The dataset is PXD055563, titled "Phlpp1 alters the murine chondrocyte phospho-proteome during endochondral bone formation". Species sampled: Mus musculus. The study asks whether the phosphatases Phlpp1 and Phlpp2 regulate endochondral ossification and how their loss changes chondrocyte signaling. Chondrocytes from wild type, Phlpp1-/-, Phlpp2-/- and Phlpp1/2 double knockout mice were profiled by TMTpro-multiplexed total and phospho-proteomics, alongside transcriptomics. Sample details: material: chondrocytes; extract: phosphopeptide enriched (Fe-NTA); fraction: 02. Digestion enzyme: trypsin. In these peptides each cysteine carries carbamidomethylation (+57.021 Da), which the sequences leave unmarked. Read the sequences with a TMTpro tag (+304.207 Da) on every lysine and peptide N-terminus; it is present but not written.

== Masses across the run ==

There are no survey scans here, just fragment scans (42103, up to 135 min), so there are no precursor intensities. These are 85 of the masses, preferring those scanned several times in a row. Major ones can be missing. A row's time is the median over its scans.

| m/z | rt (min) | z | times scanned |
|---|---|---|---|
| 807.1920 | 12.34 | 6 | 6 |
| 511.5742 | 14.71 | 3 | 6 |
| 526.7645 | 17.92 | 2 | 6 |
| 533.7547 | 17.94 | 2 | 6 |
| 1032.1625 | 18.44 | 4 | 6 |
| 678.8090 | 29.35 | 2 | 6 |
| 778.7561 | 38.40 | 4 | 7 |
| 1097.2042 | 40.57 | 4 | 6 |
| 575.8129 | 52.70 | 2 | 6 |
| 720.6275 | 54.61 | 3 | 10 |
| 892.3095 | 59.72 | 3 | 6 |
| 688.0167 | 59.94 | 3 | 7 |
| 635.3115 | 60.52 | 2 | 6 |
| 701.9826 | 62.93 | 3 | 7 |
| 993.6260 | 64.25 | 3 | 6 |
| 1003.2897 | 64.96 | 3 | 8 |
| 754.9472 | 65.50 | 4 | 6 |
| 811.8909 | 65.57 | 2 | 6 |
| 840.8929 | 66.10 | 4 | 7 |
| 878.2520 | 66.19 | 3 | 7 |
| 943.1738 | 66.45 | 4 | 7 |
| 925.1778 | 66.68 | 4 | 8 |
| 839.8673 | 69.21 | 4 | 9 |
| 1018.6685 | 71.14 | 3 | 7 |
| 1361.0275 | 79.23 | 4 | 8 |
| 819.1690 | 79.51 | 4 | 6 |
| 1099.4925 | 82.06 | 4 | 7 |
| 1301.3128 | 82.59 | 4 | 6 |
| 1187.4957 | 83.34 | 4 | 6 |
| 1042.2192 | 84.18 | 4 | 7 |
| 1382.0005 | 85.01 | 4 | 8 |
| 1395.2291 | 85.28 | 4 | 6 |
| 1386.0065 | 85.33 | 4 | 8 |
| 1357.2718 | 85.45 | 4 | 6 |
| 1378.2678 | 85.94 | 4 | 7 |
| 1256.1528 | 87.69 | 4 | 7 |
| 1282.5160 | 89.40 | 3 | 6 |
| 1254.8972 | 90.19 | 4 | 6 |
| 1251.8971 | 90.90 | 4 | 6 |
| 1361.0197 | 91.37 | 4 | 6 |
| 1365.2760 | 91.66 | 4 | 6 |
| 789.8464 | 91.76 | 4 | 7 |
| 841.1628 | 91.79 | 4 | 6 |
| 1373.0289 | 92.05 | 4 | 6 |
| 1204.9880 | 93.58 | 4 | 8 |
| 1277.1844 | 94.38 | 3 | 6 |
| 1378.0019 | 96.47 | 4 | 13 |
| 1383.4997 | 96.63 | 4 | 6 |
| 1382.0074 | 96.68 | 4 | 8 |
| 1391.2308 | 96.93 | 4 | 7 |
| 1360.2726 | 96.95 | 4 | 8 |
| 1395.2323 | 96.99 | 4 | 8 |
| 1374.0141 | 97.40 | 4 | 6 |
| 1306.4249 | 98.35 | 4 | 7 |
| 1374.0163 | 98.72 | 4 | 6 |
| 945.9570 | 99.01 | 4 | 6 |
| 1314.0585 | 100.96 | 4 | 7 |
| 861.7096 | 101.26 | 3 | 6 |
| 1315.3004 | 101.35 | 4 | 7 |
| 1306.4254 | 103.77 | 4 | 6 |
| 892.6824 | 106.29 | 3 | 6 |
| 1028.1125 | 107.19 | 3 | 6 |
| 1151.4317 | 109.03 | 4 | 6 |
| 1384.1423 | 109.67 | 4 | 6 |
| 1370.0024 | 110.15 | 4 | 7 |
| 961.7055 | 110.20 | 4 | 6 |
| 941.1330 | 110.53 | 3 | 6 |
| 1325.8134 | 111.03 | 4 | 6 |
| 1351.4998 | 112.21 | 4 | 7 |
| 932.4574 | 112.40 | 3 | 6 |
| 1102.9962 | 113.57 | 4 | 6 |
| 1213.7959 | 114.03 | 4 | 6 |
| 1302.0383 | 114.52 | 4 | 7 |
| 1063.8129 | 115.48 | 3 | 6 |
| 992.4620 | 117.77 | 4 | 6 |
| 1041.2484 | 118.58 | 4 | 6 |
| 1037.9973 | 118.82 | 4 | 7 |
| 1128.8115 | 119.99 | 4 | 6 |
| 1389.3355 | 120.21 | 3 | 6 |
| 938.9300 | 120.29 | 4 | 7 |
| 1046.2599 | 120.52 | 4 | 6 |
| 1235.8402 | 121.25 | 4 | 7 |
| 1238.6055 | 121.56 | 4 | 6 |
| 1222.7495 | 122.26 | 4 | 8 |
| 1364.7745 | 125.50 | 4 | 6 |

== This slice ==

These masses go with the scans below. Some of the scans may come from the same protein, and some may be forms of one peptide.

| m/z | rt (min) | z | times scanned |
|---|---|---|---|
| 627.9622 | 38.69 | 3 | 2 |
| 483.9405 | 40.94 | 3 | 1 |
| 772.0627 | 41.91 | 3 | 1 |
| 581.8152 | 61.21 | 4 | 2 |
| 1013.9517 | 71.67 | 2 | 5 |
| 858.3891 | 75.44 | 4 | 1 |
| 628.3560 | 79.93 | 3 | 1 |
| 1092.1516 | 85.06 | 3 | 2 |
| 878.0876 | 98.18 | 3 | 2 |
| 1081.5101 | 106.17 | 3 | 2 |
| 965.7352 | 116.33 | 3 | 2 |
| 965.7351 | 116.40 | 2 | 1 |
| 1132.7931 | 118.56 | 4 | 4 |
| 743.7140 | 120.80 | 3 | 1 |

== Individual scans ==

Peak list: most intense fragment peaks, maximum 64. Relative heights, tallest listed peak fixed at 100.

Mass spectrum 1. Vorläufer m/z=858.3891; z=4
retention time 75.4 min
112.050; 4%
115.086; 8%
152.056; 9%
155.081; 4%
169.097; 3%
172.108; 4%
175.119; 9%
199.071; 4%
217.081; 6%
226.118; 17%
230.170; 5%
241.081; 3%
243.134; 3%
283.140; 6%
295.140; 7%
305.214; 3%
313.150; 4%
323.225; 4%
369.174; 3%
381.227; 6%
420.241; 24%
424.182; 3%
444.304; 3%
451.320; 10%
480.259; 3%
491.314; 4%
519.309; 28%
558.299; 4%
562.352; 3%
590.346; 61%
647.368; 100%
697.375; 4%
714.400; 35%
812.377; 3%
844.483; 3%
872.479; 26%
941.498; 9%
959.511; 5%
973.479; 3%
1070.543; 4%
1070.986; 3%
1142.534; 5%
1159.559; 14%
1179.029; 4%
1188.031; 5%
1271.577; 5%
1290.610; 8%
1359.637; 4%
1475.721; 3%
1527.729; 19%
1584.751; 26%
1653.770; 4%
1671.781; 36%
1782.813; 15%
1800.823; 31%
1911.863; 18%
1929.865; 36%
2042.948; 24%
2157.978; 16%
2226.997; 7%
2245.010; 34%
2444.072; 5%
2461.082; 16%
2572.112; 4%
Fragment ions:
| m/z | ion |
|---|---|
| 175.119 | y1 |
| 444.304 | y3 |
| 812.377 | y7 |
| 420.241 | b1 |
| 519.309 | b2 |
| 590.346 | b3 |
| 647.368 | b4 |
| 872.479 | b6 |
| 959.511 | b7 |
| 1290.610 | b10 |
| 369.174 | y6-H2O(2+) |
| 714.400 | y7-H3PO4 |
| 973.479 | y10-H3PO4 |
| 1159.559 | y11-H3PO4 |
| 1359.637 | y13-H3PO4 |
| 1527.729 | y15-H3PO4 |
| 1584.751 | y16-H3PO4 |
| 1671.781 | y17-H3PO4 |
| 1800.823 | y18-H3PO4 |
| 1929.865 | y19-H3PO4 |
| 2042.948 | y20-H3PO4 |
| 2157.978 | y21-H3PO4 |
| 2245.010 | y22-H3PO4 |
| 2461.082 | y24-H3PO4 |
| 941.498 | b7-H2O |
| 1070.543 | b8-H2O |
| 491.314 | a2 |
| 562.352 | a3 |
| 844.483 | a6 |
| 155.081 | internal GP |
| 169.097 | internal PA |
| 199.071 | internal SE-H2O |
| 217.081 | internal SE |
| 226.118 | internal PQ |
| 243.134 | internal LE |
| 283.140 | internal GPQ |
| 295.140 | internal PQS-H2O |
| 313.150 | internal PQS |
| 305.214 | cleaved tag |
Interpretation: DVAGPQSESDLEESGPAAEWSGDGSGS[Phospho]LRR
Estimated confidence: uncertain
Lower-ranked matches: DVAGPQSESDLEESGPAAEWSGDGS[Phospho]GSLRR (uncertain)

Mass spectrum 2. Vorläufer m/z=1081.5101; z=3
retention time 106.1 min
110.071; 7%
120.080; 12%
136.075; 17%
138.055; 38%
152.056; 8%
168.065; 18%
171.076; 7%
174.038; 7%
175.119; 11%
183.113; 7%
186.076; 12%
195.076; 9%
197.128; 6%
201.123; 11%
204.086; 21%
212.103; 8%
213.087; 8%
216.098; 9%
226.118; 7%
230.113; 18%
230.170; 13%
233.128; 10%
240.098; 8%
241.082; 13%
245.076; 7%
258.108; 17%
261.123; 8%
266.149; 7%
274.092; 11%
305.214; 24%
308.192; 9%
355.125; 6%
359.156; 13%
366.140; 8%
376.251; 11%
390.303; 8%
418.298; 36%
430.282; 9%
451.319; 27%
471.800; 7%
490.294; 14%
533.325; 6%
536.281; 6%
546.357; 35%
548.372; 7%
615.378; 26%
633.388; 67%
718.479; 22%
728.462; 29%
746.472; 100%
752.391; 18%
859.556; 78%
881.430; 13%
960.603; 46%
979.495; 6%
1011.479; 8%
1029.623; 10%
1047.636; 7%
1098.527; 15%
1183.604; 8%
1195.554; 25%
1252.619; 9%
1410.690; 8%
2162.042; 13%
Fragment ions:
| m/z | ion |
|---|---|
| 418.298 | b1 |
| 546.357 | b2 |
| 633.388 | b3 |
| 746.472 | b4 |
| 859.556 | b5 |
| 960.603 | b6 |
| 1047.636 | b7 |
| 1183.604 | y11-H3PO4 |
| 615.378 | b3-H2O |
| 728.462 | b4-H2O |
| 1029.623 | b7-H2O |
| 390.303 | a1 |
| 718.479 | a4 |
| 183.113 | internal SL-H2O |
| 201.123 | internal SL |
| 216.098 | internal QS |
| 230.113 | internal QE-CO |
| 240.098 | internal QE-H2O |
| 258.108 | internal QE |
| 305.214 | cleaved tag |
Interpretation: LQSLLTSQENSSTTS[Phospho]PARNSLT[Phospho]QEVS
Estimated confidence: outside chance
Lower-ranked matches: LQSLLTSQENSSTTS[Phospho]PARNS[Phospho]LTQEVS (outside chance); LQSLLTSQENS[Phospho]STTSPARNSLT[Phospho]QEVS (outside chance); LQSLLTSQENS[Phospho]STTS[Phospho]PARNSLTQEVS (outside chance)

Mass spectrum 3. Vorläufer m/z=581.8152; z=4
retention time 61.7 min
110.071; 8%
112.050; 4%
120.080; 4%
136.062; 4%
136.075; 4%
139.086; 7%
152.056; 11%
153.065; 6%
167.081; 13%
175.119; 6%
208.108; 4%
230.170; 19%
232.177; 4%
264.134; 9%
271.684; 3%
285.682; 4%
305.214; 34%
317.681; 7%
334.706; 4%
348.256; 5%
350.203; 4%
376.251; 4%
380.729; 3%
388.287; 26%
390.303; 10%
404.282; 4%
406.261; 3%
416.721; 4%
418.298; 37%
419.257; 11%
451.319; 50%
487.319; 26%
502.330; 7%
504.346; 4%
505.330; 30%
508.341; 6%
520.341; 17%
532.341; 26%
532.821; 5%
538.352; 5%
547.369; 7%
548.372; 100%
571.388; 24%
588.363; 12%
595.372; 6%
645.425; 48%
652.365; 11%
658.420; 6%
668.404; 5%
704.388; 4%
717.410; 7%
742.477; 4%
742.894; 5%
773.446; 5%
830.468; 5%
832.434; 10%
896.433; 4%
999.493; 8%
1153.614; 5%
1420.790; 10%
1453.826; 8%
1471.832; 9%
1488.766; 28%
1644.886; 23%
Fragment ions:
| m/z | ion |
|---|---|
| 451.319 | y1 |
| 548.372 | y2 |
| 645.425 | y3 |
| 742.477 | y4 |
| 418.298 | b1 |
| 505.330 | b2 |
| 652.365 | b3 |
| 896.433 | b5 |
| 487.319 | b2-H2O |
| 588.363 | b3-CH4SO |
| 717.410 | b4-CH4SO |
| 832.434 | b5-CH4SO |
| 742.894 | b8-H3PO4(2+) |
| 390.303 | a1 |
| 502.330 | internal SK-H2O |
| 520.341 | internal SK |
| 305.214 | cleaved tag |
Interpretation: LSM[Oxidation]EDSKS[Phospho]PPPK
Estimated confidence: probable
Lower-ranked matches: LSM[Oxidation]EDS[Phospho]KSPPPK (outside chance)

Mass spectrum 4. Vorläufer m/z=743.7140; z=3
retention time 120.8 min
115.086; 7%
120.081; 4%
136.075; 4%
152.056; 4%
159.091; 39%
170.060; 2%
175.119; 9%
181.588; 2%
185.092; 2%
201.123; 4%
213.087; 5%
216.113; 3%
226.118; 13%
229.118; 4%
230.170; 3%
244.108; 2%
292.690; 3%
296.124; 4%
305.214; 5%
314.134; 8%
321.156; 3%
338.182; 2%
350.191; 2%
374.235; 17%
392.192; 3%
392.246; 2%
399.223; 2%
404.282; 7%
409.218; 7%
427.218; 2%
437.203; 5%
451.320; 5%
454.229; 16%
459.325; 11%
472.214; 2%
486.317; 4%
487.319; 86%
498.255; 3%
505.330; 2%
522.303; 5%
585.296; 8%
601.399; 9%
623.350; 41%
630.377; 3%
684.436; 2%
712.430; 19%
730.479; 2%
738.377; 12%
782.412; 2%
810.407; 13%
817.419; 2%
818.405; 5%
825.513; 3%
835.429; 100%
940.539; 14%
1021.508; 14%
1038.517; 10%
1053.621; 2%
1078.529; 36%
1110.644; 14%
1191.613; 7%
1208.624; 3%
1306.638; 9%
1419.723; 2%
Fragment ions:
| m/z | ion |
|---|---|
| 175.119 | y1 |
| 338.182 | y2 |
| 409.218 | y3 |
| 522.303 | y4 |
| 623.350 | y5 |
| 738.377 | y6 |
| 835.429 | y7 |
| 1021.508 | y8 |
| 1078.529 | y9 |
| 1191.613 | y10 |
| 1306.638 | y11 |
| 1419.723 | y12 |
| 472.214 | b1 |
| 585.296 | b2 |
| 810.407 | b4 |
| 1038.517 | b6 |
| 1208.624 | b8 |
| 321.156 | y2-NH3 |
| 392.192 | y3-NH3 |
| 817.419 | y7-H2O |
| 818.405 | y7-NH3 |
| 487.319 | b2-H3PO4 |
| 712.430 | b4-H3PO4 |
| 825.513 | b5-H3PO4 |
| 940.539 | b6-H3PO4 |
| 1053.621 | b7-H3PO4 |
| 1110.644 | b8-H3PO4 |
| 782.412 | a4 |
| 185.092 | internal PD-CO |
| 201.123 | internal LD-CO |
| 213.087 | internal PD |
| 216.113 | internal GW-CO |
| 226.118 | internal PQ |
| 229.118 | internal LD |
| 244.108 | internal GW |
| 296.124 | internal PDT-H2O |
| 314.134 | internal PDT |
| 399.223 | internal LDLG |
| 427.218 | internal PDTI |
| 454.229 | internal PQLD |
| 498.255 | internal PDTIA |
| 136.075 | Y immonium |
| 159.091 | W immonium |
| 305.214 | cleaved tag |
Interpretation: S[Phospho]IPQLDLGWPDTIAYR
Estimated confidence: secure

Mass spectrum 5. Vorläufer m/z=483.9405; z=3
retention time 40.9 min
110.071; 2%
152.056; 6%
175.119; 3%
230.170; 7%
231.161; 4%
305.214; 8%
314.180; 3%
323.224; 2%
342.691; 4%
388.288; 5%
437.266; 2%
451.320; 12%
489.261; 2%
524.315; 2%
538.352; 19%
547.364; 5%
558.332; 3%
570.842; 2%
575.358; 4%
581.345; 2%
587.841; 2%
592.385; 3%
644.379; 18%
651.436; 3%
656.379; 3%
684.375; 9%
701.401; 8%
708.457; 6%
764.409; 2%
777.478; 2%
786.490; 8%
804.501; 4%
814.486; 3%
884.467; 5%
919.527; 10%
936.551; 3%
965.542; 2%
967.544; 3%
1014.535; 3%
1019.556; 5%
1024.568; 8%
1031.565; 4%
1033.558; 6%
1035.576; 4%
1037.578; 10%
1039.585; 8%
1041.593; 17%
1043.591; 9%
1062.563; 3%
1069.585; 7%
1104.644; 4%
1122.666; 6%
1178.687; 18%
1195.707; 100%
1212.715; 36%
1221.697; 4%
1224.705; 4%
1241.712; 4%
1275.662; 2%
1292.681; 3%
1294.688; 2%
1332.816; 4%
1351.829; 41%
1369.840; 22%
Fragment ions:
| m/z | ion |
|---|---|
| 451.320 | y1 |
| 538.352 | y2 |
| 651.436 | y3 |
| 708.457 | y4 |
| 231.161 | b1(2+) |
| 575.358 | b2 |
| 777.478 | y5-H3PO4 |
| 558.332 | b2-NH3 |
| 644.379 | b3-H3PO4 |
| 701.401 | b4-H3PO4 |
| 814.486 | b5-H3PO4 |
| 547.364 | a2 |
| 305.214 | cleaved tag |
Interpretation: RNS[Phospho]GLSK
Estimated confidence: secure

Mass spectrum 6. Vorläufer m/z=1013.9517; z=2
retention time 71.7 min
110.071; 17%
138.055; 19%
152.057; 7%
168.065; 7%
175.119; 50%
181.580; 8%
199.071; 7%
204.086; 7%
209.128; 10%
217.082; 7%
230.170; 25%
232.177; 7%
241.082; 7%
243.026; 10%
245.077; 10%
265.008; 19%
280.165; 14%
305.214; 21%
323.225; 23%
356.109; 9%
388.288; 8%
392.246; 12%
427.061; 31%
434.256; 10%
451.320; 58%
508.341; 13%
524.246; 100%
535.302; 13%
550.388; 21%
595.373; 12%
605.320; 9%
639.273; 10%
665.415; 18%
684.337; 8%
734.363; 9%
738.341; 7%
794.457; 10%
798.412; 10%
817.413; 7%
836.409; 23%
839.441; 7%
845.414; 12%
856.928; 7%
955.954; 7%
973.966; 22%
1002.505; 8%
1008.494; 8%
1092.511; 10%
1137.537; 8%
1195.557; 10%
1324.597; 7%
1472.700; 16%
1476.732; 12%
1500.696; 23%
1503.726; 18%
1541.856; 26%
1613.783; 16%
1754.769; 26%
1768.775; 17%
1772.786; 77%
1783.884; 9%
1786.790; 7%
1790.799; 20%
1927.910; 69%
Fragment ions:
| m/z | ion |
|---|---|
| 175.119 | y1 |
| 524.246 | y4 |
| 639.273 | y5 |
| 738.341 | y6 |
| 1195.557 | y10 |
| 1324.597 | y11 |
| 392.246 | b1 |
| 605.320 | b4-H3PO4 |
| 734.363 | b5-H3PO4 |
| 1092.511 | b8-H3PO4 |
| 305.214 | cleaved tag |
Interpretation: SSGS[Phospho]ETEQVVDFSDR
Estimated confidence: favoured
Lower-ranked matches: SS[Phospho]GSETEQVVDFSDR (outside chance)

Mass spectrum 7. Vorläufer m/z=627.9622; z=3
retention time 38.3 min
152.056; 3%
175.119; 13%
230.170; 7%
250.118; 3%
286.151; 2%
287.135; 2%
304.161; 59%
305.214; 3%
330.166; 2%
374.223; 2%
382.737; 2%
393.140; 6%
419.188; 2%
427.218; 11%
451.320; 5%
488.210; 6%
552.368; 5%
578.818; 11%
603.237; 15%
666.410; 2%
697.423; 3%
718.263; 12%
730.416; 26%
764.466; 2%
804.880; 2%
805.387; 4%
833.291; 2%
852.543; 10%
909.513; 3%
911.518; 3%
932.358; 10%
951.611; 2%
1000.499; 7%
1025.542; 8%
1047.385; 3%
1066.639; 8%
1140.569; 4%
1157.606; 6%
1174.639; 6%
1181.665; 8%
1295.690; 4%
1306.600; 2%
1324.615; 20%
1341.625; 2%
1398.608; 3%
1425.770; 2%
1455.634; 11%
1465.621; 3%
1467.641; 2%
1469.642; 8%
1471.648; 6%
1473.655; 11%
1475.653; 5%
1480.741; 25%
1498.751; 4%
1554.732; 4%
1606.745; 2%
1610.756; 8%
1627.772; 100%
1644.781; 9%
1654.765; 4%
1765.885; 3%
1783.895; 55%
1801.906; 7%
Fragment ions:
| m/z | ion |
|---|---|
| 175.119 | y1 |
| 304.161 | y2 |
| 419.188 | y3 |
| 852.543 | b2 |
| 951.611 | b3 |
| 1066.639 | b4 |
| 1181.665 | b5 |
| 286.151 | y2-H2O |
| 287.135 | y2-NH3 |
| 488.210 | y4-H3PO4 |
| 603.237 | y5-H3PO4 |
| 718.263 | y6-H3PO4 |
| 833.291 | y7-H3PO4 |
| 932.358 | y8-H3PO4 |
| 1047.385 | y9-H3PO4 |
| 1480.741 | b8-H3PO4 |
| 305.214 | cleaved tag |
Interpretation: KDVDDDS[Phospho]DER
Estimated confidence: secure

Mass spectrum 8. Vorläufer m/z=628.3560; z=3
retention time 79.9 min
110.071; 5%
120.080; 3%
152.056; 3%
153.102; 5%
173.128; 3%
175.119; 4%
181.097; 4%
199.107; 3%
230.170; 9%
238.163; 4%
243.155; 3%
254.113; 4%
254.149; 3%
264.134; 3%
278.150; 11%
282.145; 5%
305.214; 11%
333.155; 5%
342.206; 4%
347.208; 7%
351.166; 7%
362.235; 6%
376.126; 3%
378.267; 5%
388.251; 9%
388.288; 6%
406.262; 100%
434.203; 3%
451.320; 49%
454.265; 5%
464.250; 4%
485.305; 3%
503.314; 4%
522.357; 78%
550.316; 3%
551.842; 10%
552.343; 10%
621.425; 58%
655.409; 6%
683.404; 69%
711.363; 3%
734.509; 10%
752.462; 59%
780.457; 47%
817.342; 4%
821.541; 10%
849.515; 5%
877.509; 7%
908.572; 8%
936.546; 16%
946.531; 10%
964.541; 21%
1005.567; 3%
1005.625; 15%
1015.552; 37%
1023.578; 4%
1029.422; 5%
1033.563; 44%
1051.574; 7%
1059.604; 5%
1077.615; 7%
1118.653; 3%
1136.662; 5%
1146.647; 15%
Fragment ions:
| m/z | ion |
|---|---|
| 451.320 | y1 |
| 522.357 | y2 |
| 621.425 | y3 |
| 734.509 | y4 |
| 821.541 | y5 |
| 908.572 | y6 |
| 1005.625 | y7 |
| 551.842 | y8(2+) |
| 406.262 | b1 |
| 503.314 | b2 |
| 485.305 | b2-H2O |
| 683.404 | b4-H3PO4 |
| 780.457 | b5-H3PO4 |
| 877.509 | b6-H3PO4 |
| 964.541 | b7-H3PO4 |
| 1051.574 | b8-H3PO4 |
| 378.267 | a1 |
| 264.134 | internal PPS-H2O |
| 282.145 | internal PPS |
| 376.126 | internal PPT[Phospho] |
| 305.214 | cleaved tag |
| 552.343 | y8(2+) 13C |
Interpretation: TPPT[Phospho]PPSSIVAK
Estimated confidence: secure

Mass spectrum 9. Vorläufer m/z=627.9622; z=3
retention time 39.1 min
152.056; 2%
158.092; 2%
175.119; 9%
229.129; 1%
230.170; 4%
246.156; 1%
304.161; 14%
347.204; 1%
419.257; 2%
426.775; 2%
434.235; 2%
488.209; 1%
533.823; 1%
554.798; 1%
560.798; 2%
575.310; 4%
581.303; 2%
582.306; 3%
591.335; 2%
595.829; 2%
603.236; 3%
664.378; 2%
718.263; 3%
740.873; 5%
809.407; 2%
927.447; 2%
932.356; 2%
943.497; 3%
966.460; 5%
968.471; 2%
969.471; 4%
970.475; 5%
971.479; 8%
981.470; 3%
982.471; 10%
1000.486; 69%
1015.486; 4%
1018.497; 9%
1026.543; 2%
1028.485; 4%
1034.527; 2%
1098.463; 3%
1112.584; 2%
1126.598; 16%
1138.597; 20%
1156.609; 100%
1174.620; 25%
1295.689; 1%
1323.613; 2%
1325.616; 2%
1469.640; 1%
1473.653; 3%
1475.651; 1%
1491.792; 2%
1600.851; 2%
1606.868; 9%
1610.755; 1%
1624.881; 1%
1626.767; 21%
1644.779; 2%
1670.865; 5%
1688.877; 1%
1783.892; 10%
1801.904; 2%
Fragment ions:
| m/z | ion |
|---|---|
| 175.119 | y1 |
| 304.161 | y2 |
| 426.775 | b2(2+) |
| 533.823 | b4(2+) |
| 591.335 | b5(2+) |
| 158.092 | y1-NH3 |
| 488.209 | y4-H3PO4 |
| 603.236 | y5-H3PO4 |
| 718.263 | y6-H3PO4 |
| 932.356 | y8-H3PO4 |
| 740.873 | b8-H3PO4(2+) |
Interpretation: KDVDDDS[Phospho]DER
Estimated confidence: probable

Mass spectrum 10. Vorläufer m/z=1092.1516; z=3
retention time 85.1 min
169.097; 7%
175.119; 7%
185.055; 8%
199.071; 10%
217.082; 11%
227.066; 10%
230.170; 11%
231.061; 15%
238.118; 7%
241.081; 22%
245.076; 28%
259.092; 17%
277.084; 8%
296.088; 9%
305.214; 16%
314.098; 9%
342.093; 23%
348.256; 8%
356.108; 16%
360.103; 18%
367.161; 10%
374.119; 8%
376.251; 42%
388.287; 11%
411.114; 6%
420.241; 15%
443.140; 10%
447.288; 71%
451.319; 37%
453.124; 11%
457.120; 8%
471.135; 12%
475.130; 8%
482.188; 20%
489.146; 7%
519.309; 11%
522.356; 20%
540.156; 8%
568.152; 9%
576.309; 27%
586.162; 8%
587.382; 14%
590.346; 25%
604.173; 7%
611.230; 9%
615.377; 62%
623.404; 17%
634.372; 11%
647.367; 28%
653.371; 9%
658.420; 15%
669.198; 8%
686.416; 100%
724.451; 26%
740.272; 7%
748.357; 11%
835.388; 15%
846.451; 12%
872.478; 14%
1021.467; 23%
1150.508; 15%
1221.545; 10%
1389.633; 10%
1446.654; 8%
Fragment ions:
| m/z | ion |
|---|---|
| 175.119 | y1 |
| 576.309 | y6 |
| 748.357 | y8 |
| 835.388 | y9 |
| 1021.467 | y10 |
| 1150.508 | y11 |
| 1221.545 | y12 |
| 1389.633 | y14 |
| 1446.654 | y15 |
| 420.241 | b1 |
| 519.309 | b2 |
| 590.346 | b3 |
| 647.367 | b4 |
| 872.478 | b6 |
| 305.214 | cleaved tag |
Interpretation: DVAGPQS[Phospho]ESDLEESGPAAEWSGDGSGSLR
Estimated confidence: favoured
Lower-ranked matches: DVAGPQSES[Phospho]DLEESGPAAEWSGDGSGSLR (outside chance)

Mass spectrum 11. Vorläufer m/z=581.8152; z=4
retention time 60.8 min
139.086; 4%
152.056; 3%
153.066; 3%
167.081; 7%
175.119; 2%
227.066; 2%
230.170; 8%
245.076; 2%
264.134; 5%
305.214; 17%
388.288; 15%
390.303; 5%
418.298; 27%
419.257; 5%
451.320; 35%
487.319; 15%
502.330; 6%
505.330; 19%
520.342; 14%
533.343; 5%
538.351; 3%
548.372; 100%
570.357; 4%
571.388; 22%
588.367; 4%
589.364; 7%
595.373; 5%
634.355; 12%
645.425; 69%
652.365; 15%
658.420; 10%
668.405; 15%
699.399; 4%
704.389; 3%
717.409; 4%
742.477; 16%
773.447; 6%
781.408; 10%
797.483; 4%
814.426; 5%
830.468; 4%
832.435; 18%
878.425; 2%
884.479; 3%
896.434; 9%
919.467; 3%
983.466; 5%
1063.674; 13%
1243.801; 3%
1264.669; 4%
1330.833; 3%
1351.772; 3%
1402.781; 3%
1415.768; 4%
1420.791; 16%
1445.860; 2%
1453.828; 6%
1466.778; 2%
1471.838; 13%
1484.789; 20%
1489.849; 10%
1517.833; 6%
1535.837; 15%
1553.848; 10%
The same precursor as scan 3. Recurring here: scan 3's b1, b2, b3, b5, y1, y2, y3 and y4.
Fragment ions:
| m/z | ion |
|---|---|
| 451.320 | y1 |
| 548.372 | y2 |
| 645.425 | y3 |
| 742.477 | y4 |
| 418.298 | b1 |
| 505.330 | b2 |
| 652.365 | b3 |
| 781.408 | b4 |
| 896.434 | b5 |
| 983.466 | b6 |
| 1415.768 | b7 |
| 1243.801 | y6-H3PO4 |
| 1330.833 | y7-H3PO4 |
| 1445.860 | y8-H3PO4 |
| 487.319 | b2-H2O |
| 588.367 | b3-CH4SO |
| 634.355 | b3-H2O |
| 717.409 | b4-CH4SO |
| 832.435 | b5-CH4SO |
| 878.425 | b5-H2O |
| 919.467 | b6-CH4SO |
| 1351.772 | b7-CH4SO |
| 1484.789 | b8-H3PO4 |
| 390.303 | a1 |
| 227.066 | internal ED-H2O |
| 245.076 | internal ED |
| 502.330 | internal SK-H2O |
| 520.342 | internal SK |
| 305.214 | cleaved tag |
Interpretation: LSM[Oxidation]EDSKS[Phospho]PPPK
Estimated confidence: secure

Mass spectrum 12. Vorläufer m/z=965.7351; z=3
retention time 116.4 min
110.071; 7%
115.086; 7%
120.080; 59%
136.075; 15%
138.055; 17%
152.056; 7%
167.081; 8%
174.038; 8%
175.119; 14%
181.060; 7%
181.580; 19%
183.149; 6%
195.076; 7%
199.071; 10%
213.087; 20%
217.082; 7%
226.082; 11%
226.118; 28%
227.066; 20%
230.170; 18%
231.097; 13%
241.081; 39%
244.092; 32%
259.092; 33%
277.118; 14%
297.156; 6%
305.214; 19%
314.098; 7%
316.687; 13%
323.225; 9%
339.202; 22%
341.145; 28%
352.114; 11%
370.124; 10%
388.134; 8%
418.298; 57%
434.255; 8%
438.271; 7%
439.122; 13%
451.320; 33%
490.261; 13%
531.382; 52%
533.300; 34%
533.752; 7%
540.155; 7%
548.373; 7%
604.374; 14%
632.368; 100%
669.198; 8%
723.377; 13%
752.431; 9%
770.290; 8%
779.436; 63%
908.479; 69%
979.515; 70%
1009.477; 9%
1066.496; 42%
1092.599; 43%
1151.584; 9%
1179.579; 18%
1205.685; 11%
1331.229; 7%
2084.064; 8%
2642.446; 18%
Fragment ions:
| m/z | ion |
|---|---|
| 533.300 | b3 |
| 632.368 | b4 |
| 779.436 | b5 |
| 908.479 | b6 |
| 979.515 | b7 |
| 1092.599 | b8 |
| 1205.685 | b9 |
| 244.092 | y2-H2O |
| 604.374 | a4 |
| 370.124 | internal EEE-H2O |
| 388.134 | internal EEE |
| 120.080 | F immonium |
| 305.214 | cleaved tag |
Interpretation: GGNVFEALIQDDS[Phospho]EEEEEEEEN
Estimated confidence: probable

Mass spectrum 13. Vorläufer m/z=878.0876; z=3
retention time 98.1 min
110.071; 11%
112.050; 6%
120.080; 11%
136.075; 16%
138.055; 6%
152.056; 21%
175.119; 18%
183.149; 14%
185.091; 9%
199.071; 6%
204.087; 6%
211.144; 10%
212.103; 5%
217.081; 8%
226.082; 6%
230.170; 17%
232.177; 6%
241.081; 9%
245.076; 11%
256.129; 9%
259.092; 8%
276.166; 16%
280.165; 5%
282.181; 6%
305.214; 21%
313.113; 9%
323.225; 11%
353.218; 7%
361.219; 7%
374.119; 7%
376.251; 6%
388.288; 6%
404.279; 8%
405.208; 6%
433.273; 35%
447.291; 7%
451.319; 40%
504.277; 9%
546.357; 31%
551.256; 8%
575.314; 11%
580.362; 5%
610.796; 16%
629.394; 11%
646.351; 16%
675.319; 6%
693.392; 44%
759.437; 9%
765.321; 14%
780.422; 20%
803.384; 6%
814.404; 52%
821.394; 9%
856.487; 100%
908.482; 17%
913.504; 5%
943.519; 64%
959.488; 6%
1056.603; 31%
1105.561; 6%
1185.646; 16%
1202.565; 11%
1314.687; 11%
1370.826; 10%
Fragment ions:
| m/z | ion |
|---|---|
| 175.119 | y1 |
| 276.166 | y2 |
| 405.208 | y3 |
| 504.277 | y4 |
| 575.314 | y5 |
| 646.351 | y6 |
| 759.437 | y7 |
| 856.487 | y8 |
| 943.519 | y9 |
| 1056.603 | y10 |
| 1185.646 | y11 |
| 1314.687 | y12 |
| 433.273 | b1 |
| 546.357 | b2 |
| 693.392 | b3 |
| 780.422 | b4 |
| 908.482 | b5 |
| 629.394 | b3-CH4SO |
| 1105.561 | b7-H3PO4 |
| 183.149 | internal PL-CO |
| 185.091 | internal SP |
| 211.144 | internal PL |
| 217.081 | internal DE-CO |
| 241.081 | internal EE-H2O |
| 245.076 | internal DE |
| 259.092 | internal EE |
| 282.181 | internal PLA |
| 353.218 | internal PLAA |
| 374.119 | internal DEE |
| 305.214 | cleaved tag |
Interpretation: QLM[Oxidation]SQS[Phospho]QDEELSPLAAVETR
Estimated confidence: secure

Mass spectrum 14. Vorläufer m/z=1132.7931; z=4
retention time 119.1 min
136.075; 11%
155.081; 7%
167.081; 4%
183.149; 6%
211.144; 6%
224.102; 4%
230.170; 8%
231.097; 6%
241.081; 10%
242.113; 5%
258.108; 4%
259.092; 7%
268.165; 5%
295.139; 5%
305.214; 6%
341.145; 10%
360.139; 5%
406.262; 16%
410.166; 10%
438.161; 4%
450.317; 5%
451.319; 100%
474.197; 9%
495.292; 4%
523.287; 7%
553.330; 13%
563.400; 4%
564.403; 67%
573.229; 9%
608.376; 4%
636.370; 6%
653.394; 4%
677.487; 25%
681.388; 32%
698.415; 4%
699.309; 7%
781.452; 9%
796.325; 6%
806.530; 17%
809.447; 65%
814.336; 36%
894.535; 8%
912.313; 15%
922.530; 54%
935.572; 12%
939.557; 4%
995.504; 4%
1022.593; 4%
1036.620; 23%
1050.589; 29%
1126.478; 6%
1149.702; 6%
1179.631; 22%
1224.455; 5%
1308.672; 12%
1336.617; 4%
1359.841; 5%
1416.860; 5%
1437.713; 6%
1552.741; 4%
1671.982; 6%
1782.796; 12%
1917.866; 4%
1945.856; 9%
Fragment ions:
| m/z | ion |
|---|---|
| 451.319 | y1 |
| 564.403 | y2 |
| 677.487 | y3 |
| 806.530 | y4 |
| 935.572 | y5 |
| 1036.620 | y6 |
| 1149.702 | y7 |
| 1359.841 | y9 |
| 1416.860 | y10 |
| 1671.982 | y13 |
| 406.262 | b1 |
| 553.330 | b2 |
| 681.388 | b3 |
| 809.447 | b4 |
| 922.530 | b5 |
| 1050.589 | b6 |
| 1179.631 | b7 |
| 1308.672 | b8 |
| 1437.713 | b9 |
| 1552.741 | b10 |
| 1782.796 | b12 |
| 1945.856 | b13 |
| 653.394 | a3 |
| 781.452 | a4 |
| 894.535 | a5 |
| 1022.593 | a6 |
| 1917.866 | a13 |
| 155.081 | internal PG |
| 183.149 | internal PL-CO |
| 211.144 | internal PL |
| 224.102 | internal PGS-H2O |
| 231.097 | internal TE |
| 241.081 | internal EE-H2O |
| 242.113 | internal PGS |
| 258.108 | internal QE |
| 259.092 | internal EE |
| 268.165 | internal GPL |
| 341.145 | internal PQD |
| 360.139 | internal TEE |
| 523.287 | internal PSAGPL |
| 136.075 | Y immonium |
| 305.214 | cleaved tag |
Interpretation: TFQQIQEEEDDDYPGSYS[Phospho]PQDPSAGPLLTEELIK
Estimated confidence: favoured
Lower-ranked matches: TFQQIQEEEDDDYPGS[Phospho]YSPQDPSAGPLLTEELIK (outside chance)

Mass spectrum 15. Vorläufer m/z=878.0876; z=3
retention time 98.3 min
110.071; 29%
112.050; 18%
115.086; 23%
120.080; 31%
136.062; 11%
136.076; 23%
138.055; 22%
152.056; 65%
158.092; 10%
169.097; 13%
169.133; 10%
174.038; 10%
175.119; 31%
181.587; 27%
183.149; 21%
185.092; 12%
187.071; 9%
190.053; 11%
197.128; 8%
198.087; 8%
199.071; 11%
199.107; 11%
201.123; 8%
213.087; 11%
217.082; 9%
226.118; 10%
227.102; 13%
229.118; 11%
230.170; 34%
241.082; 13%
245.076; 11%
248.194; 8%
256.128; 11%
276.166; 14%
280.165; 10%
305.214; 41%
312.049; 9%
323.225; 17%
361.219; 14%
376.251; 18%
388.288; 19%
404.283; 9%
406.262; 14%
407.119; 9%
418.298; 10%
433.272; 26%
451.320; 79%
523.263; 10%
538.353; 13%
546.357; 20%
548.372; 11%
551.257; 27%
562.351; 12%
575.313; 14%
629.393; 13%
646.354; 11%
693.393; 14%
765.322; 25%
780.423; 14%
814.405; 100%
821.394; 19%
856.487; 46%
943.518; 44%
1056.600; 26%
The same precursor as scan 13 and at about the same time. Recurring here: scan 13's b4, y1, y2, y5, y6, y8, y9 and y10.
Fragment ions:
| m/z | ion |
|---|---|
| 175.119 | y1 |
| 276.166 | y2 |
| 575.313 | y5 |
| 646.354 | y6 |
| 856.487 | y8 |
| 943.518 | y9 |
| 1056.600 | y10 |
| 433.272 | b1 |
| 546.357 | b2 |
| 693.393 | b3 |
| 780.423 | b4 |
| 158.092 | y1-NH3 |
| 629.393 | b3-CH4SO |
| 305.214 | cleaved tag |
Interpretation: QLM[Oxidation]SQS[Phospho]QDEELSPLAAVETR
Estimated confidence: probable
Lower-ranked matches: QLM[Oxidation]S[Phospho]QSQDEELSPLAAVETR (outside chance)

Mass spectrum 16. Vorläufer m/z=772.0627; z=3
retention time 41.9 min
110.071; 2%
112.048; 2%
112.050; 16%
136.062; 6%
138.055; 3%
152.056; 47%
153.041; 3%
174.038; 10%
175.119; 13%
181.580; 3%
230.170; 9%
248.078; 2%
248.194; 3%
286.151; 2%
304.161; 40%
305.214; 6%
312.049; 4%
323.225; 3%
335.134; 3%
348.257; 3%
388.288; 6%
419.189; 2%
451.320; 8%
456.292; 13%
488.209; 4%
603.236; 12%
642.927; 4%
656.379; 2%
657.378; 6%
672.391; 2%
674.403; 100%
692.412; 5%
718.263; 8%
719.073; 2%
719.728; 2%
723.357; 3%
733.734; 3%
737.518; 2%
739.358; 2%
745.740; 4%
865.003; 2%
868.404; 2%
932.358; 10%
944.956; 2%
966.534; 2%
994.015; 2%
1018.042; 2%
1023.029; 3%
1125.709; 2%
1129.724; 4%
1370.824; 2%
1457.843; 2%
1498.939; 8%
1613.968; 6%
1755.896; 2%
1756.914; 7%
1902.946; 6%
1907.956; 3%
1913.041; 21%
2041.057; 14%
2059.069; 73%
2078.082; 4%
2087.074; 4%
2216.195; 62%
Against scan 7, the neutral mass is about 432.30 Da heavier. The peaks in common include scan 7's y1, y2 and y3. Shifted by that mass: that scan's b4 to 1498.939 (b5 here), b5 to 1613.968 (b6 here).
Fragment ions:
| m/z | ion |
|---|---|
| 175.119 | y1 |
| 304.161 | y2 |
| 419.189 | y3 |
| 737.518 | b1 |
| 642.927 | b3(2+) |
| 1498.939 | b5 |
| 1613.968 | b6 |
| 865.003 | b7(2+) |
| 286.151 | y2-H2O |
| 488.209 | y4-H3PO4 |
| 603.236 | y5-H3PO4 |
| 718.263 | y6-H3PO4 |
| 932.358 | y8-H3PO4 |
| 1913.041 | b9-H3PO4 |
| 305.214 | cleaved tag |
Interpretation: KKDVDDDS[Phospho]DER
Estimated confidence: secure

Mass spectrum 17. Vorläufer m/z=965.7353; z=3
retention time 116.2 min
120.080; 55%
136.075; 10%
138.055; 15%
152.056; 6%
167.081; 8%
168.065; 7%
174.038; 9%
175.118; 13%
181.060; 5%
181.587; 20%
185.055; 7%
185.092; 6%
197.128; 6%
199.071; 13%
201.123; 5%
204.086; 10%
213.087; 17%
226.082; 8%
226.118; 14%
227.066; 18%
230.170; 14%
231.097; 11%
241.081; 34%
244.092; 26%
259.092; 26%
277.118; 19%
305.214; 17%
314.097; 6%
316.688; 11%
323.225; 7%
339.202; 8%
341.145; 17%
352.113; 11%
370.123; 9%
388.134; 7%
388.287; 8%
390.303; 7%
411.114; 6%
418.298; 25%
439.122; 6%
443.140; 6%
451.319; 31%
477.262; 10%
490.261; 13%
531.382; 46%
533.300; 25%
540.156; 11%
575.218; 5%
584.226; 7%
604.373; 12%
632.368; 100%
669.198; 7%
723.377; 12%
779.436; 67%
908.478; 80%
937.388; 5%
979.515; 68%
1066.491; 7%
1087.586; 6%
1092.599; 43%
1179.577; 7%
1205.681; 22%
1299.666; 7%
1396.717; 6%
The same precursor as scan 12 and at about the same time. The peaks in common include that scan's b3, b4, b5, b6, b7, b8 and b9.
Fragment ions:
| m/z | ion |
|---|---|
| 533.300 | b3 |
| 632.368 | b4 |
| 779.436 | b5 |
| 908.478 | b6 |
| 979.515 | b7 |
| 1092.599 | b8 |
| 1205.681 | b9 |
| 244.092 | y2-H2O |
| 604.373 | a4 |
| 231.097 | internal EE-CO |
| 241.081 | internal EE-H2O |
| 259.092 | internal EE |
| 277.118 | internal FE |
| 370.123 | internal EEE-H2O |
| 388.134 | internal EEE |
| 120.080 | F immonium |
| 305.214 | cleaved tag |
Interpretation: GGNVFEALIQDDS[Phospho]EEEEEEEEN
Estimated confidence: probable

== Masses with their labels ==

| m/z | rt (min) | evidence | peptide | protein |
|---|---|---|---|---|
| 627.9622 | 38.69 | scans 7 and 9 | KDVDDDS[Phospho]DER | Abcf1 |
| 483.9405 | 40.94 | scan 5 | RNS[Phospho]GLSK | Kat7 |
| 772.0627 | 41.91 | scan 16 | KKDVDDDS[Phospho]DER | Abcf1 |
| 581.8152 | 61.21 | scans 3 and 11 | LSM[Oxidation]EDSKS[Phospho]PPPK | Rprd1b |
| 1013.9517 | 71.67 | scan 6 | SSGS[Phospho]ETEQVVDFSDR (site uncertain) | Kat7 |
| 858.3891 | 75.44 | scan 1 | DVAGPQSESDLEESGPAAEWSGDGSGS[Phospho]LRR (site uncertain) | Klc2 |
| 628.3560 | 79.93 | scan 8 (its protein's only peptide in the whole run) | TPPT[Phospho]PPSSIVAK | Phf12 (rests on one peptide) |
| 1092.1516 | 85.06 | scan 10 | DVAGPQS[Phospho]ESDLEESGPAAEWSGDGSGSLR (site uncertain) | Klc2 |
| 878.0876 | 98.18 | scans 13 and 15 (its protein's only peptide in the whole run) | QLM[Oxidation]SQS[Phospho]QDEELSPLAAVETR | Cep97 (rests on one peptide) |
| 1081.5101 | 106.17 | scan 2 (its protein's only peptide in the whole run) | LQSLLTSQENSSTTS[Phospho]PARNSLT[Phospho]QEVS (only a guess) | Cr1l, if the peptide is right (rests on one peptide) |
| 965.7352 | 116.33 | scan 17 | GGNVFEALIQDDS[Phospho]EEEEEEEEN | Abcf1 |
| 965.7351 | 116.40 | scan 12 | GGNVFEALIQDDS[Phospho]EEEEEEEEN | Abcf1 |
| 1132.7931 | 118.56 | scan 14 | TFQQIQEEEDDDYPGSYS[Phospho]PQDPSAGPLLTEELIK (site uncertain) | Rprd1b |
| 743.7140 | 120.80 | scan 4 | S[Phospho]IPQLDLGWPDTIAYR | Fam83g |

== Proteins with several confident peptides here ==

- Scans 1 and 10: 2 peptides of Kinesin light chain 2 (Klc2, O88448). These scans cover residues 507-536 of its 599 residues.
- Scans 3, 11 and 14: 2 peptides of Regulation of nuclear pre-mRNA domain-containing protein 1B (Rprd1b, Q9CSU0). These scans cover residues 127-138 and 149-182 of its 326 residues.
- Scans 5 and 6: 2 peptides of Histone acetyltransferase KAT7 (Kat7, Q5SVQ0). These scans cover residues 101-115 and 273-279 of its 613 residues.
- Scans 7, 9, 12, 16 and 17: 3 peptides of ATP-binding cassette sub-family F member 1 (Abcf1, Q6P542). These scans cover residues 83-93 and 126-147 of its 837 residues.